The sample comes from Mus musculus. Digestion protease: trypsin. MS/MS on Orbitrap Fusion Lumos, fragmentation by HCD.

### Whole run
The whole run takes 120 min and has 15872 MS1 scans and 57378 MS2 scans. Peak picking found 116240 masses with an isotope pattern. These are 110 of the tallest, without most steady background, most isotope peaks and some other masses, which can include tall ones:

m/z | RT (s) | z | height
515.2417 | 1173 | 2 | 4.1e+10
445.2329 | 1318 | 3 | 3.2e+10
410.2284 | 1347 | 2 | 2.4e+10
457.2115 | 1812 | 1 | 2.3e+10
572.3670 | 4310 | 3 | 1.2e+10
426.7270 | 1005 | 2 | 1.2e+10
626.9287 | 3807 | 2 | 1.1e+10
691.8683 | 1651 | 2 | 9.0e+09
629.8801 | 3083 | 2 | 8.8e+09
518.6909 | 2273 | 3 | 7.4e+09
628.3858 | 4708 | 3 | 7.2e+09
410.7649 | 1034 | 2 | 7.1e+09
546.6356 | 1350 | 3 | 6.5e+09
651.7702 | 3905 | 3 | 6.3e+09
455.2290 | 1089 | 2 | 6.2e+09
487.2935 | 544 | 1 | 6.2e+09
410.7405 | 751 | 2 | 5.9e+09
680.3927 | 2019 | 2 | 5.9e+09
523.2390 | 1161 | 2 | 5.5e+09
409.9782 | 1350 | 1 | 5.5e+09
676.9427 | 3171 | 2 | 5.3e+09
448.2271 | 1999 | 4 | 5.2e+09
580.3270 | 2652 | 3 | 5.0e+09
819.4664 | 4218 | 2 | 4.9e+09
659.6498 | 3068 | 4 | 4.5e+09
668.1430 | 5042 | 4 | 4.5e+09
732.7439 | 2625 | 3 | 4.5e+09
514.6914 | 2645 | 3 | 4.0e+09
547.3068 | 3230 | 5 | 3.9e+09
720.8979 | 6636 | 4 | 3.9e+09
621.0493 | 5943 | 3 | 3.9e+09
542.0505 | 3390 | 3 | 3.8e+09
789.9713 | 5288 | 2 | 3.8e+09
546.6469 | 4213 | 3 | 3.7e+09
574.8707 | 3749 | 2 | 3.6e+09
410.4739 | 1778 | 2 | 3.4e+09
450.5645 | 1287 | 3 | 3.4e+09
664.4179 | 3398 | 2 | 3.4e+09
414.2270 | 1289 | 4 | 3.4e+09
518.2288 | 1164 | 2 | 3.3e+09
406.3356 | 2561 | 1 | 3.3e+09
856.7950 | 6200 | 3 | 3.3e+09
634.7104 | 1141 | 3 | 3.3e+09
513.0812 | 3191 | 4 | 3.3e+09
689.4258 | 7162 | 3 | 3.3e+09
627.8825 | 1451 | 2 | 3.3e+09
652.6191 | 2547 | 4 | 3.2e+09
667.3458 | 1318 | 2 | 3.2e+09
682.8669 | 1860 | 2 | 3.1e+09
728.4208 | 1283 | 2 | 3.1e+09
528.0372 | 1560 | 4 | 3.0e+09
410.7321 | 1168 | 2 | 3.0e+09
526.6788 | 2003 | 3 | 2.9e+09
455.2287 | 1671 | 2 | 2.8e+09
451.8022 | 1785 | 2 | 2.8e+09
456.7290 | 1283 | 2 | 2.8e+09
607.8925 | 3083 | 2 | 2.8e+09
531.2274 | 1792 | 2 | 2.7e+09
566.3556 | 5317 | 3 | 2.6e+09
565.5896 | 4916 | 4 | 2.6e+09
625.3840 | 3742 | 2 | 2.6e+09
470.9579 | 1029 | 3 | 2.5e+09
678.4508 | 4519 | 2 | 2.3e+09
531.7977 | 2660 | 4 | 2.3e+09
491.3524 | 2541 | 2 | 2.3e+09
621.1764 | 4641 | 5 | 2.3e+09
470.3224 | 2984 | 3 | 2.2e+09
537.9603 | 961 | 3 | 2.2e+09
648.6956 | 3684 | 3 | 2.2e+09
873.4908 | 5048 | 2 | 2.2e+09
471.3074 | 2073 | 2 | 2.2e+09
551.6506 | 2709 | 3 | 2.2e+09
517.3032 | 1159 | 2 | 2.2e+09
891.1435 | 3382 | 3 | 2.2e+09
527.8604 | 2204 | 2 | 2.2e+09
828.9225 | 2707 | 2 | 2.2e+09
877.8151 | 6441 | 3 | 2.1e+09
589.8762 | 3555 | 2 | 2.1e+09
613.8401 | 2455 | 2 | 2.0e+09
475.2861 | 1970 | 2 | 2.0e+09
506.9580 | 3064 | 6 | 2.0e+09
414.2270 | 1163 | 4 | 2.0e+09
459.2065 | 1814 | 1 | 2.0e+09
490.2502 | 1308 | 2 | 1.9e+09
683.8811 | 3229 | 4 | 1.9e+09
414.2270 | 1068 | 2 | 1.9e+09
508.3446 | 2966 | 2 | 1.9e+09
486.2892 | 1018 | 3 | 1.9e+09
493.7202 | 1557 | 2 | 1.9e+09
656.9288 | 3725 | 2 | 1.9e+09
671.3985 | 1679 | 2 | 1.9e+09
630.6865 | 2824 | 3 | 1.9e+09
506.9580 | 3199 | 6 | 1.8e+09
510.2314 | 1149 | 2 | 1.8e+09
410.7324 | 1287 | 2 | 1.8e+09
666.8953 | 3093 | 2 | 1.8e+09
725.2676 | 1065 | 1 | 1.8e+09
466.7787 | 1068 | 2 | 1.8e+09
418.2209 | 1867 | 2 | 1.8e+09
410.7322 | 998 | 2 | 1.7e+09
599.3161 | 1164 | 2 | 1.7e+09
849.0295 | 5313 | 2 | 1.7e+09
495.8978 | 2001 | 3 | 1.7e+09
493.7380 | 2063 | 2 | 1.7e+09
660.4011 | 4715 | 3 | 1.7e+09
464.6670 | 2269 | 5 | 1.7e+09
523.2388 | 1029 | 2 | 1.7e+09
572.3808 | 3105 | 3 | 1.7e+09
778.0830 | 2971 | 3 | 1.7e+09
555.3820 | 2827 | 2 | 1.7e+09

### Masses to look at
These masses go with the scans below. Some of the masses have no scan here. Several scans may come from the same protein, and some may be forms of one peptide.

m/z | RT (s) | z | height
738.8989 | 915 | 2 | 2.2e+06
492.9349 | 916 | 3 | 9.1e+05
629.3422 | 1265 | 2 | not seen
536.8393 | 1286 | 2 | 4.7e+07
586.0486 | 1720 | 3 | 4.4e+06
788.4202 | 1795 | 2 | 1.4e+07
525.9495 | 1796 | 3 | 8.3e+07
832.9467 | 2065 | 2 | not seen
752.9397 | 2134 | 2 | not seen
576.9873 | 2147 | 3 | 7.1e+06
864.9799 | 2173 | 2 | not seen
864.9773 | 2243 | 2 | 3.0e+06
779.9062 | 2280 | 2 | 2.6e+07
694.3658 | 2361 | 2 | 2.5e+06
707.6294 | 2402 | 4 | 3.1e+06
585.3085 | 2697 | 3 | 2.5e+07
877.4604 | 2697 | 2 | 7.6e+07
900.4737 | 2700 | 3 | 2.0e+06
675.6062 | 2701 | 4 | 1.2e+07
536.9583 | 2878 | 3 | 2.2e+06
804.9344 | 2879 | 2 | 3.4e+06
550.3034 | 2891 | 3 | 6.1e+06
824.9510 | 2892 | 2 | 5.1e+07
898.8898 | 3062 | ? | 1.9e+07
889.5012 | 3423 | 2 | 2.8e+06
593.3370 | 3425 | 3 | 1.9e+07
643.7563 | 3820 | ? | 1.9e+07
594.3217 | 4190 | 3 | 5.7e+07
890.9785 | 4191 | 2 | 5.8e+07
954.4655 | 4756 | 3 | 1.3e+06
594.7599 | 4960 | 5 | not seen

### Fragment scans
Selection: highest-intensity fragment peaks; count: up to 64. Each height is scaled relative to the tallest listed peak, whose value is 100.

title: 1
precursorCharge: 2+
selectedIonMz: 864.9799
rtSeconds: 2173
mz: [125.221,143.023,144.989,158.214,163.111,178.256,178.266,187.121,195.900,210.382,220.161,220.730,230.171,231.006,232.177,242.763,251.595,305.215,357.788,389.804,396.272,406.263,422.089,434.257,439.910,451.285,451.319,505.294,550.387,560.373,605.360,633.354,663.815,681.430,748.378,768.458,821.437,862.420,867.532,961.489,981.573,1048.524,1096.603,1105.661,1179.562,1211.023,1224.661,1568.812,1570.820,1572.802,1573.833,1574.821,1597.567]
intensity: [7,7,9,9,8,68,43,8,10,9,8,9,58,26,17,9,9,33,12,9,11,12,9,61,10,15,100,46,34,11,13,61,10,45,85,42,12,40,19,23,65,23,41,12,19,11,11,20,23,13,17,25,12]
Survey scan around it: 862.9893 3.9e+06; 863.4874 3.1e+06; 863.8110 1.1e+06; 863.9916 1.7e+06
Rank 1: (+304.21)-EAQN(+0.98)NVSMVK(+304.21)
Chance of being right: 99%
Annotated peaks:
451.32: y1
550.39: y2
681.43: y3
768.46: y4
867.53: y5
981.57: y6
1096.60: y7
1224.66: y8
434.26: b1
505.29: b2
633.35: b3
748.38: b4
862.42: b5
961.49: b6
1048.52: b7
1179.56: b8
406.26: a1
605.36: a3
305.22: whole tag

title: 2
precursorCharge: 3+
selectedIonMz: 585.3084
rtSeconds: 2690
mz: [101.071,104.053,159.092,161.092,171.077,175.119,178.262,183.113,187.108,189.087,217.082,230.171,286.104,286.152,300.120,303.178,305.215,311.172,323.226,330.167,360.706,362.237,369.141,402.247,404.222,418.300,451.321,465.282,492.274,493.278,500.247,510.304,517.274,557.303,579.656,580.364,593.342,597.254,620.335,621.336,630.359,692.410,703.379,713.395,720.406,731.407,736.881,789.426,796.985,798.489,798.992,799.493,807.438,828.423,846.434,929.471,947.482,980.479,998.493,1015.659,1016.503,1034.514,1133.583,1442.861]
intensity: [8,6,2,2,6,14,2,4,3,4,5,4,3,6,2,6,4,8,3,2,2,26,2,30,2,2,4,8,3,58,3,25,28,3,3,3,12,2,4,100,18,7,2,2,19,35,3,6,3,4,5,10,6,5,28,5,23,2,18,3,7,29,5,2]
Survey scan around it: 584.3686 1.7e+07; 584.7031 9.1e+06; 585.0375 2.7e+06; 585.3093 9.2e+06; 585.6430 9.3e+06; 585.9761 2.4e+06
Rank 1: (+304.21)-GMQVSTDTLDVQR
Chance of being right: 99%
Annotated peaks:
175.12: y1
303.18: y2
402.25: y3
517.27: y4
630.36: y5
731.41: y6
846.43: y7
947.48: y8
1034.51: y9
1133.58: y10
362.24: b1
493.28: b2
621.34: b3
720.41: b4
807.44: b5
286.15: y2-NH3
500.25: y4-NH3
713.40: y6-H2O
828.42: y7-H2O
929.47: y8-H2O
1016.50: y9-H2O
703.38: b4-NH3
789.43: b5-H2O
465.28: a2
593.34: a3
692.41: a4
161.09: int(ST-CO)
171.08: int(ST-H2O)
187.11: int(VS)
189.09: int(ST)
217.08: int(TD)
330.17: int(DTL)
101.07: imm Q
104.05: imm M
305.22: whole tag

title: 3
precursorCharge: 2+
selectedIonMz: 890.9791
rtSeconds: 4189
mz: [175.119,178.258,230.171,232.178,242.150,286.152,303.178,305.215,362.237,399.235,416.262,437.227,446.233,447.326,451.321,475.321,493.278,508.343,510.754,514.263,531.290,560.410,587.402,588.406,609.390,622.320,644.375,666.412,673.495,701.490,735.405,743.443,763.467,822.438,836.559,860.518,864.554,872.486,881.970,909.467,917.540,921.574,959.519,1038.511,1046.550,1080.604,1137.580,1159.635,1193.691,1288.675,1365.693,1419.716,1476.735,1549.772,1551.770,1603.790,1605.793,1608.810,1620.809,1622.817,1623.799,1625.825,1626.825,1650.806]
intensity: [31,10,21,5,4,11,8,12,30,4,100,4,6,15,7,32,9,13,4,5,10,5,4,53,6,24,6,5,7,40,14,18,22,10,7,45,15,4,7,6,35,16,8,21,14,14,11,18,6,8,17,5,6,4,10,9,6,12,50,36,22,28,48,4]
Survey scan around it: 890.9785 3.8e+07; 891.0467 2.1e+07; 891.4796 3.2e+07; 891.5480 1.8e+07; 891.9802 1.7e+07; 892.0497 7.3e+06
Rank 1: (+304.21)-GMELSSEVLDIQR
Chance of being right: 99%
Annotated peaks:
175.12: y1
303.18: y2
416.26: y3
531.29: y4
644.38: y5
743.44: y6
872.49: y7
959.52: y8
1046.55: y9
1159.64: y10
1288.68: y11
1419.72: y12
362.24: b1
493.28: b2
622.32: b3
735.41: b4
822.44: b5
909.47: b6
1038.51: b7
1137.58: b8
1365.69: b10
286.15: y2-NH3
399.24: y3-NH3
514.26: y4-NH3
881.97: prec-H2O^2+
305.22: whole tag

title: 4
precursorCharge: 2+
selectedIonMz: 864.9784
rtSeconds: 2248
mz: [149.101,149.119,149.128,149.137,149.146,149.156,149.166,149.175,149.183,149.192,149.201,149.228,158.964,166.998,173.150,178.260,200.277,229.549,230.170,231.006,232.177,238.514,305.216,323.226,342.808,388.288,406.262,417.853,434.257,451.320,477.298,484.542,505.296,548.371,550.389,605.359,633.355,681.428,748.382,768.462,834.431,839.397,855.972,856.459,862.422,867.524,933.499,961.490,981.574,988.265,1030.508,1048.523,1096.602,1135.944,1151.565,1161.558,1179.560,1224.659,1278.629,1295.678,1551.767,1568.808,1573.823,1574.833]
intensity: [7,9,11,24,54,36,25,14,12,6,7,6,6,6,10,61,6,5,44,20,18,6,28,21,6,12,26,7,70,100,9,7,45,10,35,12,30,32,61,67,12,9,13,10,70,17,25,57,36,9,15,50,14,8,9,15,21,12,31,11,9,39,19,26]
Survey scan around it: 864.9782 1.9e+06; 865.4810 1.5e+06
Same precursor as scan 1. Shared peaks include scan 1's y1, y2, y3, y4, y5, y6, y7 and y8.
Rank 1: (+304.21)-EAQN(+0.98)NVSMVK(+304.21)
Chance of being right: 99%
Annotated peaks:
451.32: y1
550.39: y2
681.43: y3
768.46: y4
867.52: y5
981.57: y6
1096.60: y7
1224.66: y8
434.26: b1
505.30: b2
633.36: b3
748.38: b4
862.42: b5
961.49: b6
1048.52: b7
1179.56: b8
1278.63: b9
1030.51: b7-H2O
1161.56: b8-H2O
406.26: a1
477.30: a2
605.36: a3
834.43: a5
933.50: a6
1151.57: a8
855.97: prec-H2O^2+
856.46: prec-NH3^2+
305.22: whole tag

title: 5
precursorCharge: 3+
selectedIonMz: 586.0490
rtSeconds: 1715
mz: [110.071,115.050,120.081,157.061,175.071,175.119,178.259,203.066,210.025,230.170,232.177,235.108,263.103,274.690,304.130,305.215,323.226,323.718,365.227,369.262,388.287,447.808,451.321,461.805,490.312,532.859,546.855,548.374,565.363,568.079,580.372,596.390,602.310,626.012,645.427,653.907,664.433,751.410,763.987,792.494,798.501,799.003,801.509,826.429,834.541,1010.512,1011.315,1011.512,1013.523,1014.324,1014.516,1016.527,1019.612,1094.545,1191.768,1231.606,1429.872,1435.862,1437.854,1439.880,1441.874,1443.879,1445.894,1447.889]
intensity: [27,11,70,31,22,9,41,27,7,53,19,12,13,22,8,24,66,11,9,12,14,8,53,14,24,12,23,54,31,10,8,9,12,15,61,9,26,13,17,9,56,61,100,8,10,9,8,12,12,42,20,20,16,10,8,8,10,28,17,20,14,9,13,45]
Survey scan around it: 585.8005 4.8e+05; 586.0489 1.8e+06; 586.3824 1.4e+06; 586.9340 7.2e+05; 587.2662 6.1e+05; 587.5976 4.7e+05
Rank 1: (+304.21)-K(+304.21)GQGIVNK(+304.21)
Chance of being right: 99%
Annotated peaks:
451.32: y1
565.36: y2
664.43: y3
834.54: y5
1019.61: y7
369.26: b1^2+
461.81: b3^2+
490.31: b4^2+
546.86: b5^2+
1191.77: b6
596.39: b6^2+
580.37: prec-NH3^3+
305.22: whole tag

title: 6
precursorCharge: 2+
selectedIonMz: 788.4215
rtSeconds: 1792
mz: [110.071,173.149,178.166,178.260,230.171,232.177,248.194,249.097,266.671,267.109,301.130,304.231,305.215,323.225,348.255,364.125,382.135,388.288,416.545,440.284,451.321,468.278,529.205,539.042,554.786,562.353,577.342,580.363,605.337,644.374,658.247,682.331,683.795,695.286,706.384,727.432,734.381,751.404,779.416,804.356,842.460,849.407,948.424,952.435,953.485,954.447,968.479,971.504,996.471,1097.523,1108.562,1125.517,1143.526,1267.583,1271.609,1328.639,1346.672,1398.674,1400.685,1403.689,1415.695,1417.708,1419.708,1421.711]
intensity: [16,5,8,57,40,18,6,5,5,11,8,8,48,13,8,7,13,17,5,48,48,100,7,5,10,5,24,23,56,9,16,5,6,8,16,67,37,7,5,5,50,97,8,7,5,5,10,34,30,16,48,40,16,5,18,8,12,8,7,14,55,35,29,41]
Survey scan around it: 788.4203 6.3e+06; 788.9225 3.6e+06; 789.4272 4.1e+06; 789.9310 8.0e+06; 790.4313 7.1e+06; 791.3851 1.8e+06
Rank 1: (+304.21)-YHEDFEK(+304.21)
Chance of being right: 99%
Annotated peaks:
451.32: y1
580.36: y2
727.43: y3
842.46: y4
971.50: y5
1108.56: y6
554.79: y6^2+
468.28: b1
605.34: b2
734.38: b3
849.41: b4
996.47: b5
1125.52: b6
562.35: y2-H2O
953.49: y5-H2O
440.28: a1
577.34: a2
706.38: a3
968.48: a5
1097.52: a6
779.42: prec-H2O^2+
249.10: int(HE-H2O)
267.11: int(HE)
364.13: int(HED-H2O)
382.14: int(HED)
529.21: int(HEDF)
110.07: imm H
305.22: whole tag

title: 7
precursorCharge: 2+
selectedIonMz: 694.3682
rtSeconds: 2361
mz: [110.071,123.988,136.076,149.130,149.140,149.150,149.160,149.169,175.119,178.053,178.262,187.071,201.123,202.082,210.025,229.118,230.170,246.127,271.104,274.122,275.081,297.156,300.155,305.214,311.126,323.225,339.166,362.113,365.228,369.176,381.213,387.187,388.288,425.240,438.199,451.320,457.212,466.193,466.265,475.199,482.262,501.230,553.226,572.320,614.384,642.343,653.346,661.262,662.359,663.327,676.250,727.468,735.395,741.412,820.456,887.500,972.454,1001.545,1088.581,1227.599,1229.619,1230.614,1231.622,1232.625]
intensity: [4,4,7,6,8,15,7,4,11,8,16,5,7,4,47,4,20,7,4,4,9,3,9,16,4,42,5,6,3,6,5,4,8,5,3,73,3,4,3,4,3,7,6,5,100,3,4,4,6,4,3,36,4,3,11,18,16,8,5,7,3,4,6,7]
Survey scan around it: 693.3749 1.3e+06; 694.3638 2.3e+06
Rank 1: ADLSNC(+57.02)LYK(+304.21)
Chance of being right: 99%
Annotated peaks:
451.32: y1
614.38: y2
727.47: y3
887.50: y4
1001.55: y5
1088.58: y6
187.07: b2
300.16: b3
387.19: b4
501.23: b5
661.26: b6
369.18: b4-H2O
201.12: int(LS)
202.08: int(SN)
229.12: int(DL)
246.13: int(C(+57.02)L-CO)
274.12: int(C(+57.02)L)
275.08: int(NC(+57.02))
362.11: int(SNC(+57.02))
475.20: int(LSNC(+57.02))
136.08: imm Y
305.21: whole tag

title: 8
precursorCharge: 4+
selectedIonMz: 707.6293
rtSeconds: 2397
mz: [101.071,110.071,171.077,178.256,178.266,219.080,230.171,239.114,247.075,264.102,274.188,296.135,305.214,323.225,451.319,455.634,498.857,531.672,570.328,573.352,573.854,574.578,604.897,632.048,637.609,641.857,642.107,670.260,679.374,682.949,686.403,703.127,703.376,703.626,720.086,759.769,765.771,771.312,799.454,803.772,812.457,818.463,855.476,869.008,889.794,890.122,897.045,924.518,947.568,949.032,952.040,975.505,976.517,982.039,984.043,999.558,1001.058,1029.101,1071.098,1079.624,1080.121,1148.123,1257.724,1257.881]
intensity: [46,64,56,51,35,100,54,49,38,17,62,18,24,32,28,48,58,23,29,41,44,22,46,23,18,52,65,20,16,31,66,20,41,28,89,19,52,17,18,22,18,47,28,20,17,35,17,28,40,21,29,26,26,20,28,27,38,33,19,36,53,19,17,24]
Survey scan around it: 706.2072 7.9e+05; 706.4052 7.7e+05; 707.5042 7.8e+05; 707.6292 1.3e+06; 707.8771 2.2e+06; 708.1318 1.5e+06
Rank 1: DMQGTHTYTAELDRPDIK(+304.21)K(+304.21)
Chance of being right: 99%
Annotated peaks:
451.32: y1
498.86: y3^2+
604.90: y5^2+
682.95: y6^2+
455.63: y6^3+
531.67: y8^3+
897.05: y10^2+
947.57: y11^2+
632.05: y11^3+
1029.10: y12^2+
686.40: y12^3+
1079.62: y13^2+
720.09: y13^3+
765.77: y14^3+
799.45: y15^3+
818.46: y16^3+
247.08: b2
670.26: b6
771.31: b7
219.08: a2
703.13: prec-H2O^4+
703.38: prec-NH3^4+
239.11: int(TH)
296.14: int(GTH)
101.07: imm Q
110.07: imm H
305.21: whole tag
703.63: prec-NH3^4+ isotope
1080.12: y13^2+ isotope

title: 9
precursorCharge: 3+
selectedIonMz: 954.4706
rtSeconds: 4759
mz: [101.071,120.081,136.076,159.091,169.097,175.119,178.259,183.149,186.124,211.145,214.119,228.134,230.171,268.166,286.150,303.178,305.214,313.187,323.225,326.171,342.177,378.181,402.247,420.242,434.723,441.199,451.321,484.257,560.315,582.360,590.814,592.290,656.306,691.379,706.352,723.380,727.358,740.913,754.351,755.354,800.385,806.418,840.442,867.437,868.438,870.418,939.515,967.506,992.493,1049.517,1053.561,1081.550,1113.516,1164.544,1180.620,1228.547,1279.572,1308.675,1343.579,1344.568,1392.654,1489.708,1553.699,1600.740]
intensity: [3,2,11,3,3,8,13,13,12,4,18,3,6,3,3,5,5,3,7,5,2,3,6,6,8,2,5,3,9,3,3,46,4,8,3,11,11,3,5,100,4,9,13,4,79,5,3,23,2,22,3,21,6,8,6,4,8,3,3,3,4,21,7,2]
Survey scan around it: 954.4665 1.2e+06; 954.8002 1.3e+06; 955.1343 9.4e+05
Rank 1: (+304.21)-DGDYIVNVQPIDDGWM(+15.99)YGTVQR
Chance of being right: 90%
Annotated peaks:
175.12: y1
303.18: y2
402.25: y3
560.32: y5
723.38: y6
870.42: y7
1113.52: y9
1228.55: y10
1343.58: y11
1553.70: y13
420.24: b1
592.29: b3
755.35: b4
868.44: b5
967.51: b6
1081.55: b7
1180.62: b8
1308.68: b9
286.15: y2-NH3
706.35: y6-NH3
806.42: y7-CH4SO
992.49: y8-CH4SO
1049.52: y9-CH4SO
1164.54: y10-CH4SO
1279.57: y11-CH4SO
1392.65: y12-CH4SO
1489.71: y13-CH4SO
727.36: a4
840.44: a5
939.52: a6
1053.56: a7
183.15: int(PI-CO)
186.12: int(VN-CO)
211.15: int(PI)
214.12: int(VN)
228.13: int(VQ)
313.19: int(VNV)
326.17: int(PID)
342.18: int(NVQ)
441.20: int(PIDD)
101.07: imm Q
136.08: imm Y
159.09: imm W
305.21: whole tag

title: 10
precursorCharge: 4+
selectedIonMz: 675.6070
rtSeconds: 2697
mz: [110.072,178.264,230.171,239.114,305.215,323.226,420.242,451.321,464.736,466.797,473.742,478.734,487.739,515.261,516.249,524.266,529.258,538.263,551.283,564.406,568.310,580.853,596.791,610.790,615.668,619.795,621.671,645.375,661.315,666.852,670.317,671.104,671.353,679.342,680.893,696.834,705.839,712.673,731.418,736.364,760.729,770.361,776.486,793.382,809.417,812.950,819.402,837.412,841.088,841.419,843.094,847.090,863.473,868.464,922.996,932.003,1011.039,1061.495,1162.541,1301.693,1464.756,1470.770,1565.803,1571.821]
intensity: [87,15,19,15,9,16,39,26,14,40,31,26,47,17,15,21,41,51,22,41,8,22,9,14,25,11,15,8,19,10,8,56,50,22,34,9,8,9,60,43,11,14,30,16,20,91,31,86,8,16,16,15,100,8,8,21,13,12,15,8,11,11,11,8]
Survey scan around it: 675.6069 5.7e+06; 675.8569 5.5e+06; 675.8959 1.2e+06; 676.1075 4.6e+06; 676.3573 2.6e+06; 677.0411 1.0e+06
Rank 1: (+304.21)-DMQGTHTYTAELDRPDIK(+304.21)
Chance of being right: 99%
Annotated peaks:
451.32: y1
564.41: y2
776.49: y4
466.80: y5^2+
580.85: y7^2+
645.38: y8^2+
680.89: y9^2+
731.42: y10^2+
812.95: y11^2+
863.47: y12^2+
932.00: y13^2+
621.67: y13^3+
1011.04: y15^2+
760.73: y17^3+
420.24: b1
551.28: b2
679.34: b3
736.36: b4
837.41: b5
487.74: b6^2+
538.26: b7^2+
619.80: b8^2+
670.32: b9^2+
705.84: b10^2+
770.36: b11^2+
712.67: b16^3+
923.00: y13-H2O^2+
819.40: b5-H2O
478.73: b6-H2O^2+
529.26: b7-H2O^2+
610.79: b8-H2O^2+
661.32: b9-H2O^2+
696.83: b10-H2O^2+
809.42: a5
671.10: prec-H2O^4+
671.35: prec-NH3^4+
239.11: int(TH)
110.07: imm H
305.22: whole tag

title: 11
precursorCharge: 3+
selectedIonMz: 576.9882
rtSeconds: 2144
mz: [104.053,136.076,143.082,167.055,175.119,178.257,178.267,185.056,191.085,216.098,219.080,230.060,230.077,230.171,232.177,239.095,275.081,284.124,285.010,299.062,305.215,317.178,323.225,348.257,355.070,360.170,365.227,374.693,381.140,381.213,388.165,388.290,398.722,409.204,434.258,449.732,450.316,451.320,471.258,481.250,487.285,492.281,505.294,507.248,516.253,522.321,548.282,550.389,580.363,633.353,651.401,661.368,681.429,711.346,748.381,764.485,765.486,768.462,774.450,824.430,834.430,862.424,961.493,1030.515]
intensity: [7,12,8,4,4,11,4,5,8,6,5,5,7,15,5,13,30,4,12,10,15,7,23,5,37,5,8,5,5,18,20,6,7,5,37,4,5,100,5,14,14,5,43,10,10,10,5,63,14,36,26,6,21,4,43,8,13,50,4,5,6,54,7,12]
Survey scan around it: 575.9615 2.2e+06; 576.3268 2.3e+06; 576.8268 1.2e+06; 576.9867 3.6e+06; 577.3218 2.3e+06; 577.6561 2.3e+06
The same neutral mass as scan 4, at another charge, but 2 min earlier. The peaks in common include that scan's b3, b4, b5, b6, y1, y2, y3 and y4.
Rank 1: (+304.21)-EAQN(+0.98)NVSMVK(+304.21)
Chance of being right: 98%
Annotated peaks:
451.32: y1
550.39: y2
681.43: y3
768.46: y4
434.26: b1
505.29: b2
633.35: b3
748.38: b4
862.42: b5
961.49: b6
487.29: b2-H2O
1030.52: b7-H2O
834.43: a5
191.09: int(SM-CO)
219.08: int(SM)
230.08: int(N(+0.98)N)
104.05: imm M
305.22: whole tag

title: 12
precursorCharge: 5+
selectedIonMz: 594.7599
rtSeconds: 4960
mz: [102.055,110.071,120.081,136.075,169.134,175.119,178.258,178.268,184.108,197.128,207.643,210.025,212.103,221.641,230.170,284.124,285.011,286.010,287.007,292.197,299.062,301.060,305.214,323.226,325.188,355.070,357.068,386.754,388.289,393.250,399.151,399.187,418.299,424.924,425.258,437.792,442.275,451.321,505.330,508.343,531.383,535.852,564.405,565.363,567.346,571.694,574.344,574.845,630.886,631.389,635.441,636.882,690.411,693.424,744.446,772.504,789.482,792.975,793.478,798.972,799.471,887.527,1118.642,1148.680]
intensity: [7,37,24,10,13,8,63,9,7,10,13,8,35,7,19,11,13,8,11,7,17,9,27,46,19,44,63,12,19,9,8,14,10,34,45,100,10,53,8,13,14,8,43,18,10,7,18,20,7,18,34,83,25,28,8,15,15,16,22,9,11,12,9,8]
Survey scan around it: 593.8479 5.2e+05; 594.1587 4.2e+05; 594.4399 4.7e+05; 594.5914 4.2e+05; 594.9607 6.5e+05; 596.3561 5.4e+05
Rank 1: (+304.21)-HK(+304.21)PVSDLPNLLFLDHALK(+304.21)
Chance of being right: 99%
Annotated peaks:
451.32: y1
564.41: y2
635.44: y3
772.50: y4
386.75: y4^2+
887.53: y5
574.34: y7^2+
630.89: y8^2+
744.45: y10^2+
792.98: y11^2+
442.28: b1
221.64: b1^2+
437.79: b2^2+
292.20: b2^3+
535.85: b4^2+
636.88: b6^2+
424.92: b6^3+
693.42: b7^2+
798.97: b9^2+
169.13: int(PV-CO)
184.11: int(PN-CO)
197.13: int(PV)
212.10: int(PN)
325.19: int(LPN)
399.19: int(PVSD)
110.07: imm H
120.08: imm F
305.21: whole tag
425.26: b6^3+ isotope
574.85: y7^2+ isotope
793.48: y11^2+ isotope
799.47: b9^2+ isotope

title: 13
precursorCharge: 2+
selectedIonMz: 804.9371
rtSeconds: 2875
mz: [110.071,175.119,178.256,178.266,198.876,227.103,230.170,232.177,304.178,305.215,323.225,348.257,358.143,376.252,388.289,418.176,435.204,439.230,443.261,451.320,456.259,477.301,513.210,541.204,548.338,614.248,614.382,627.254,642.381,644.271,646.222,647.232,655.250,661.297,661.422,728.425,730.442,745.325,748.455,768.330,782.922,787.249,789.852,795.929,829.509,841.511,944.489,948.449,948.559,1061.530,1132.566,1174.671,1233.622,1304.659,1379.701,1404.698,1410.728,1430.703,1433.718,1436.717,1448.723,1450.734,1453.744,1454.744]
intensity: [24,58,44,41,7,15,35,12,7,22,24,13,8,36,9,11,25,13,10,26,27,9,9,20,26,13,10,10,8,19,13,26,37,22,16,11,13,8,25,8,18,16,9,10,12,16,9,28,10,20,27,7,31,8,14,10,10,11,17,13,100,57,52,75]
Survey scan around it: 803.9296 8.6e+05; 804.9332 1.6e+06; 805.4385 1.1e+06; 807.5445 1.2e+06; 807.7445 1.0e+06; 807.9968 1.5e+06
Rank 1: (+304.21)-ATALSVTPEMER
Chance of being right: 99%
Annotated peaks:
175.12: y1
435.20: y3
661.30: y5
948.45: y8
1061.53: y9
1132.57: y10
1233.62: y11
376.25: b1
477.30: b2
548.34: b3
661.42: b4
748.46: b5
1174.67: b9
418.18: y3-NH3
644.27: y5-NH3
745.33: y6-NH3
730.44: b5-H2O
829.51: b6-H2O
348.26: a1
795.93: prec-H2O^2+
358.14: int(PEM)
305.22: whole tag

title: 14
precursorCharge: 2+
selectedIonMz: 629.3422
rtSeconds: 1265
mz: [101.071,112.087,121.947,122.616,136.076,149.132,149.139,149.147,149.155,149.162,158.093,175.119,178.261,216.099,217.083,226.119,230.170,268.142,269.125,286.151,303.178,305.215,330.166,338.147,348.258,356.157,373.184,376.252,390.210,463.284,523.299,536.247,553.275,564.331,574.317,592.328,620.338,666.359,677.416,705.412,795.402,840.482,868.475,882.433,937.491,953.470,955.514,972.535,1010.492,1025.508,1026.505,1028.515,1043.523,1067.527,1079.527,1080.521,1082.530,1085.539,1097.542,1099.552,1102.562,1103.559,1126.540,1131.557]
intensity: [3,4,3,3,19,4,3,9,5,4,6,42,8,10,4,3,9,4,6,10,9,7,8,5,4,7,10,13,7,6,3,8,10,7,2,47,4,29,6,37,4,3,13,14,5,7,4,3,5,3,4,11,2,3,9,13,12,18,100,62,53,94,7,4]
Rank 1: (+304.21)-ASEIYSQR
Chance of being right: 99%
Annotated peaks:
175.12: y1
303.18: y2
390.21: y3
553.28: y4
666.36: y5
795.40: y6
882.43: y7
376.25: b1
463.28: b2
592.33: b3
705.41: b4
868.48: b5
955.51: b6
158.09: y1-NH3
286.15: y2-NH3
373.18: y3-NH3
536.25: y4-NH3
574.32: b3-H2O
937.49: b6-H2O
348.26: a1
564.33: a3
677.42: a4
840.48: a5
620.34: prec-H2O^2+
330.17: int(SEI)
101.07: imm Q
112.09: imm R-NH3
136.08: imm Y
305.22: whole tag

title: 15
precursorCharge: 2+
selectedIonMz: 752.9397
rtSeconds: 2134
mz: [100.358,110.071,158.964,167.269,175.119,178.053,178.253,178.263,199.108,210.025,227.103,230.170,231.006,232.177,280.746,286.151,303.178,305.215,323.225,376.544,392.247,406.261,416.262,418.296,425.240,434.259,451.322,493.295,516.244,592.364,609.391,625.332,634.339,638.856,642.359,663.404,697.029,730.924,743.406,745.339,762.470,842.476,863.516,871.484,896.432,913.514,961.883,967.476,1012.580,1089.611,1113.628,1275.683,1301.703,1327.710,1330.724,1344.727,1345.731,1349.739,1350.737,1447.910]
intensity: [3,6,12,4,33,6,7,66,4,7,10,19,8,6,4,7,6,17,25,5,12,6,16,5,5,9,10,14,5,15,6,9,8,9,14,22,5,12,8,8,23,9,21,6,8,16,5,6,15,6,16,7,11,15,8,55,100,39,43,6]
Rank 1: (+304.21)-STVAVTPEIQR
Chance of being right: 99%
Annotated peaks:
175.12: y1
303.18: y2
416.26: y3
642.36: y5
743.41: y6
842.48: y7
913.51: y8
1012.58: y9
1113.63: y10
392.25: b1
493.30: b2
592.36: b3
663.40: b4
762.47: b5
863.52: b6
1089.61: b8
286.15: y2-NH3
625.33: y5-NH3
305.22: whole tag

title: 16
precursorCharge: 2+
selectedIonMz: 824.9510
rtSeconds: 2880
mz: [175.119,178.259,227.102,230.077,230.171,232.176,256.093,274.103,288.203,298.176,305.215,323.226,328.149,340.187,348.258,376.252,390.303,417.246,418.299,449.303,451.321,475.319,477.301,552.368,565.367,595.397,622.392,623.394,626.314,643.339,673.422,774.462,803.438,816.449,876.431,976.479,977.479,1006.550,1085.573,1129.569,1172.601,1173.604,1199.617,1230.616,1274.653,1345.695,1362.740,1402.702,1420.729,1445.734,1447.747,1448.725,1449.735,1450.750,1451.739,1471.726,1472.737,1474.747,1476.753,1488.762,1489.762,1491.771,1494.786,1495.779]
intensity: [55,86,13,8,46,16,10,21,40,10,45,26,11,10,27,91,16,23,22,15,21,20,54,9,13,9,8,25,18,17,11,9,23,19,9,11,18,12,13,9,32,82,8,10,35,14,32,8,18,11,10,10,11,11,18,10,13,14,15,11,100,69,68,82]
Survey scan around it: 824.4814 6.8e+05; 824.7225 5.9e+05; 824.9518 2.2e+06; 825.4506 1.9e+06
Rank 1: (+304.21)-ATPVTMTPEIER
Chance of being right: 99%
Annotated peaks:
175.12: y1
417.25: y3
643.34: y5
976.48: y8
1172.60: y10
376.25: b1
477.30: b2
673.42: b4
774.46: b5
1006.55: b7
626.31: y5-NH3
348.26: a1
449.30: a2
298.18: int(TPV)
328.15: int(TPE)
340.19: int(PEI)
305.22: whole tag

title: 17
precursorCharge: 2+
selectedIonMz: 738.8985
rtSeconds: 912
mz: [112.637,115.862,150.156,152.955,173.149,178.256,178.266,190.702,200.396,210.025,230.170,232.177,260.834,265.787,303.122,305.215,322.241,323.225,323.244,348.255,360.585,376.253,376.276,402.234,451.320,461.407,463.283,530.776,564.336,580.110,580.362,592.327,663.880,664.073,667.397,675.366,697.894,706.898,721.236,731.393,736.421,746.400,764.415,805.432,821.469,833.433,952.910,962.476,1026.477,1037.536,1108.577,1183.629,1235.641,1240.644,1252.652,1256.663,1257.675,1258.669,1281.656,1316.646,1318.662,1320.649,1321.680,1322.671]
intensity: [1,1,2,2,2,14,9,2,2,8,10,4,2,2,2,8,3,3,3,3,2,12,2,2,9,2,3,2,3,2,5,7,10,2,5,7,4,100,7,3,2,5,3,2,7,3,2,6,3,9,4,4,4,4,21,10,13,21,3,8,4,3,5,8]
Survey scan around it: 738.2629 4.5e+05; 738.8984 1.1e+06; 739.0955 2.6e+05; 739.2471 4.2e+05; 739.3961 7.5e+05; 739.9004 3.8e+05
Rank 1: (+304.21)-ASEM(+15.99)ASEK(+304.21)
Chance of being right: 90%
Annotated peaks:
451.32: y1
580.36: y2
667.40: y3
376.25: b1
463.28: b2
592.33: b3
1026.48: b7
821.47: y5-CH4SO
675.37: b4-CH4SO
746.40: b5-CH4SO
833.43: b6-CH4SO
962.48: b7-CH4SO
348.26: a1
564.34: a3
706.90: prec-CH4SO^2+
305.22: whole tag

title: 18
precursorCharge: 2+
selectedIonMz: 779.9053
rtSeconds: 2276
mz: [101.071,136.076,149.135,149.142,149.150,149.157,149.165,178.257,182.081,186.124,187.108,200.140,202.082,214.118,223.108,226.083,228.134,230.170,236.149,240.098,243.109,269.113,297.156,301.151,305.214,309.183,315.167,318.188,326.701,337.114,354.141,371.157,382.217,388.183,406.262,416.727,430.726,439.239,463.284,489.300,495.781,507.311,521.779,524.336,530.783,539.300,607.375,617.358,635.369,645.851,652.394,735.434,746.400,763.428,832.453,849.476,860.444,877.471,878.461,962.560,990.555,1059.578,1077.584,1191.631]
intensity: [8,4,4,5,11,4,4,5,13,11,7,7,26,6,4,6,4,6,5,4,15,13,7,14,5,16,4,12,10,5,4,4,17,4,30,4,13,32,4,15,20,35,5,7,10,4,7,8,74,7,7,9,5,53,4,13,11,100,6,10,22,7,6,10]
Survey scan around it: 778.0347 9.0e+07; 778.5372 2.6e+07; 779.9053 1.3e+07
Rank 1: (+304.21)-TTQQNISNVSY
Chance of being right: 99%
Annotated peaks:
182.08: y1
269.11: y2
406.26: b1
507.31: b2
635.37: b3
763.43: b4
877.47: b5
990.56: b6
1077.58: b7
1191.63: b8
489.30: b2-H2O
617.36: b3-H2O
746.40: b4-NH3
860.44: b5-NH3
1059.58: b7-H2O
607.38: a3
735.43: a4
849.48: a5
962.56: a6
186.12: int(NV-CO)
187.11: int(VS)
200.14: int(NI-CO)
202.08: int(SN)
214.12: int(NV)
228.13: int(NI)
243.11: int(QN)
297.16: int(NIS-H2O)
301.15: int(SNV)
315.17: int(NIS)
388.18: int(SNVS)
101.07: imm Q
136.08: imm Y
305.21: whole tag

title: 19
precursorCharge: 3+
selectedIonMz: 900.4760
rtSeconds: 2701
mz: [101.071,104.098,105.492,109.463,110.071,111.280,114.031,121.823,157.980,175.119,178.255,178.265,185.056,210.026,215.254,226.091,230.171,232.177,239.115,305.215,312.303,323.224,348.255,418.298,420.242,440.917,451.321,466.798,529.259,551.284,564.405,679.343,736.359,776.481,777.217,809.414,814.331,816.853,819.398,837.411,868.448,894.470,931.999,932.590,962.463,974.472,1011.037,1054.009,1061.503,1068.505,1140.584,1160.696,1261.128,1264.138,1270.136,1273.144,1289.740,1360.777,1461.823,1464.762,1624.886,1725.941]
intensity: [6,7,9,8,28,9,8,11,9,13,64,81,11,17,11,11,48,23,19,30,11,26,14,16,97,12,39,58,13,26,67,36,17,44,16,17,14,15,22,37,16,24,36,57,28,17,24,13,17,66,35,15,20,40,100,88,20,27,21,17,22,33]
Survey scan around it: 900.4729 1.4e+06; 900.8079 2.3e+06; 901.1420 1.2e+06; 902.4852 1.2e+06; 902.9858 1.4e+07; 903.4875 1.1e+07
Same neutral mass as scan 10, in a different charge state and at about the same time. The peaks in common include scan 10's b4, b5, y1, y2, y4, y5^2+, y13^2+ and y15^2+.
Rank 1: (+304.21)-DMQGTHTYTAELDRPDIK(+304.21)
Chance of being right: 99%
Annotated peaks:
451.32: y1
564.41: y2
776.48: y4
932.59: y5
466.80: y5^2+
1160.70: y7
1289.74: y8
1360.78: y9
1461.82: y10
1624.89: y11
1725.94: y12
932.00: y13^2+
1011.04: y15^2+
1140.58: y17^2+
420.24: b1
551.28: b2
679.34: b3
736.36: b4
837.41: b5
974.47: b6
962.46: b14^2+
1068.51: b16^2+
819.40: b5-H2O
529.26: b7-H2O^2+
809.41: a5
894.47: prec-H2O^3+
239.12: int(TH)
101.07: imm Q
110.07: imm H
305.22: whole tag

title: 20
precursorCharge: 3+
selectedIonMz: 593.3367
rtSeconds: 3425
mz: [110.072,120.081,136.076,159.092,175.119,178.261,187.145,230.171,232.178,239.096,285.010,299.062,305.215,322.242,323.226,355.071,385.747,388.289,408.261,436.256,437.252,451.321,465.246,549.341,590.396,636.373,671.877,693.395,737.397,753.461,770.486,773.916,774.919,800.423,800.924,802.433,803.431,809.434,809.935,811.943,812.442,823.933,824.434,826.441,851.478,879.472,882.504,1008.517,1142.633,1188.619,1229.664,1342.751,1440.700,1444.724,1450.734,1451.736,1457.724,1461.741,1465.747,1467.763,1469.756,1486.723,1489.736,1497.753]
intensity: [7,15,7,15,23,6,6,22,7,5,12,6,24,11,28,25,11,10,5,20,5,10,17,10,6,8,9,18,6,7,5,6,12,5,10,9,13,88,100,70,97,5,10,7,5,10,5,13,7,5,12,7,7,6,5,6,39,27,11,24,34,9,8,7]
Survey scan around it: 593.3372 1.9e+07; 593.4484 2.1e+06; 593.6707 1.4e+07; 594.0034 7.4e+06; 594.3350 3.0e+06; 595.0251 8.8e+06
Rank 1: (+304.21)-MLSGWEYK(+304.21)R
Chance of being right: 99%
Annotated peaks:
175.12: y1
770.49: y3
385.75: y3^2+
1142.63: y6
1229.66: y7
1342.75: y8
671.88: y8^2+
436.26: b1
549.34: b2
636.37: b3
693.40: b4
879.47: b5
1008.52: b6
590.40: y2-NH3
753.46: y3-NH3
882.50: y4-NH3
408.26: a1
851.48: a5
136.08: imm Y
159.09: imm W
305.22: whole tag

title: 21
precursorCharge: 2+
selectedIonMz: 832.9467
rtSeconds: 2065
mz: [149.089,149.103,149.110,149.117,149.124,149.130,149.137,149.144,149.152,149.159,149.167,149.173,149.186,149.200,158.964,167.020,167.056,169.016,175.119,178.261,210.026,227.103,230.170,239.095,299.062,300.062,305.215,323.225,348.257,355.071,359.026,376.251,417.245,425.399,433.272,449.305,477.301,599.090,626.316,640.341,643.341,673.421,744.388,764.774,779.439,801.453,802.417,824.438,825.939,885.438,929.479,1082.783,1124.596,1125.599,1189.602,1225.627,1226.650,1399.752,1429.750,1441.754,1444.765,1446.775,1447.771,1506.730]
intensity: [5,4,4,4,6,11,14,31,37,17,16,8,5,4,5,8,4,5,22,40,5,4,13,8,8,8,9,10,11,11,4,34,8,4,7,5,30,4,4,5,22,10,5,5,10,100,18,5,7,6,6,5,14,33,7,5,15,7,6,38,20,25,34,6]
Against scan 16, the neutral mass is about 15.99 Da heavier. The peaks in common include scan 16's b1, b2, b4, y1, y3 and y5.
Rank 1: (+304.21)-ATPVTM(+15.99)TPEIER
Chance of being right: 99%
Annotated peaks:
175.12: y1
417.25: y3
643.34: y5
744.39: y6
376.25: b1
477.30: b2
673.42: b4
626.32: y5-NH3
1124.60: y10-CH4SO
348.26: a1
449.31: a2
824.44: prec-NH3^2+
305.22: whole tag

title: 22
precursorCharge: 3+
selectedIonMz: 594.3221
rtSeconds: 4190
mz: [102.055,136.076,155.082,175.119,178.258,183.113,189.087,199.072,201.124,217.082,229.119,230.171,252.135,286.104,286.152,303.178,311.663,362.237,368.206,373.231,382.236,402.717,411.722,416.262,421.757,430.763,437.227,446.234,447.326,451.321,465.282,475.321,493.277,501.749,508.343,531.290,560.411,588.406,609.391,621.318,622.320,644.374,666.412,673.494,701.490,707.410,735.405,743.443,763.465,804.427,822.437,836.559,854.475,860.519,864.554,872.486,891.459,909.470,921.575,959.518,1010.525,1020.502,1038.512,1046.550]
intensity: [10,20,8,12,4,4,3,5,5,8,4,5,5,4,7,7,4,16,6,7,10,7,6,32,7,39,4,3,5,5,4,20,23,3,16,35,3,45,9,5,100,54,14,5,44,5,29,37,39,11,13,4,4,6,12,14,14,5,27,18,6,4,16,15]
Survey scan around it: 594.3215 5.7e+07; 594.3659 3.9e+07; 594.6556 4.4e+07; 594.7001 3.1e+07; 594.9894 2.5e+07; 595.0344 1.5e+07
Same neutral mass as scan 3, at another charge and at about the same time. Shared peaks include scan 3's y2, y3, y4, y5, y6, y7, y8 and y9.
Rank 1: (+304.21)-GMELSSEVLDIQR
Chance of being right: 99%
Annotated peaks:
175.12: y1
303.18: y2
416.26: y3
531.29: y4
644.37: y5
743.44: y6
872.49: y7
959.52: y8
1046.55: y9
362.24: b1
493.28: b2
622.32: b3
735.41: b4
822.44: b5
909.47: b6
1038.51: b7
286.15: y2-NH3
854.48: y7-H2O
804.43: b5-H2O
891.46: b6-H2O
1020.50: b7-H2O
465.28: a2
707.41: a4
183.11: int(LS-H2O)
189.09: int(SE-CO)
199.07: int(SE-H2O)
201.12: int(LS)
217.08: int(SE)
229.12: int(EV)
102.06: imm E

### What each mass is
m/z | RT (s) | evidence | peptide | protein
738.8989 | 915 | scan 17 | (+304.21)-ASEM(+15.99)ASEK(+304.21) | Nebl
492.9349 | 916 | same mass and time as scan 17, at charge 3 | (+304.21)-ASEM(+15.99)ASEK(+304.21) | Nebl
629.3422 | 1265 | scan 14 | (+304.21)-ASEIYSQR | Nebl
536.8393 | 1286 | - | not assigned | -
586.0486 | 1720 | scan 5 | (+304.21)-K(+304.21)GQGIVNK(+304.21) | Nebl
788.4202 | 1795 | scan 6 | (+304.21)-YHEDFEK(+304.21) | Nebl
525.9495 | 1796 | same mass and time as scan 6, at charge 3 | (+304.21)-YHEDFEK(+304.21) | Nebl
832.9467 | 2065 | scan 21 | (+304.21)-ATPVTM(+15.99)TPEIER | Nebl
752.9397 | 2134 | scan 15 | (+304.21)-STVAVTPEIQR | Nebl
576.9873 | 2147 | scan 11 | (+304.21)-EAQN(+0.98)NVSMVK(+304.21) | Nebl
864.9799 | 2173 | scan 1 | (+304.21)-EAQN(+0.98)NVSMVK(+304.21) | Nebl
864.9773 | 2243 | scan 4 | (+304.21)-EAQN(+0.98)NVSMVK(+304.21) | Nebl
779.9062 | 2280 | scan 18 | (+304.21)-TTQQNISNVSY | Nebl
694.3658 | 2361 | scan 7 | ADLSNC(+57.02)LYK(+304.21) | Nebl
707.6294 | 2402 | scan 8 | DMQGTHTYTAELDRPDIK(+304.21)K(+304.21) | Nebl
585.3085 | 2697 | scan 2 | (+304.21)-GMQVSTDTLDVQR | Nebl
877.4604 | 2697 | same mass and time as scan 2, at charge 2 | (+304.21)-GMQVSTDTLDVQR | Nebl
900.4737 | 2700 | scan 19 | (+304.21)-DMQGTHTYTAELDRPDIK(+304.21) | Nebl
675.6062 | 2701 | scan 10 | (+304.21)-DMQGTHTYTAELDRPDIK(+304.21) | Nebl
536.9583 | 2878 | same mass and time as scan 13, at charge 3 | (+304.21)-ATALSVTPEMER | Nebl
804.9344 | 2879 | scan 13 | (+304.21)-ATALSVTPEMER | Nebl
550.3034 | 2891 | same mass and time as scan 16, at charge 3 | (+304.21)-ATPVTMTPEIER | Nebl
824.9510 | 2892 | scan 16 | (+304.21)-ATPVTMTPEIER | Nebl
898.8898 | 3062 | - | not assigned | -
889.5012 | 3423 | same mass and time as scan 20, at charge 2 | (+304.21)-MLSGWEYK(+304.21)R | Nebl
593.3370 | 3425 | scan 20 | (+304.21)-MLSGWEYK(+304.21)R | Nebl
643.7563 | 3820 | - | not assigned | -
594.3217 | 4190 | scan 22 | (+304.21)-GMELSSEVLDIQR | Nebl
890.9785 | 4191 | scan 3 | (+304.21)-GMELSSEVLDIQR | Nebl
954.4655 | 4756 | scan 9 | (+304.21)-DGDYIVNVQPIDDGWM(+15.99)YGTVQR | Nebl
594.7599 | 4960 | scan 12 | (+304.21)-HK(+304.21)PVSDLPNLLFLDHALK(+304.21) | Nebl

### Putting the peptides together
- Scans 1, 2, 3, 4, 5, 6, 7, 8, 9, 10, 11, 12, 13, 14, 15, 16, 17, 18, 19, 20, 21 and 22: 17 peptides of Nebulette (Nebl, B7ZCI2). These scans cover residues 95-103, 166-184, 199-206, 277-294, 298-306, 424-436, 440-447, 498-510, 551-558, 572-582, 585-595, 664-675, 726-737, 775-791 and 977-998 of its 1014 residues.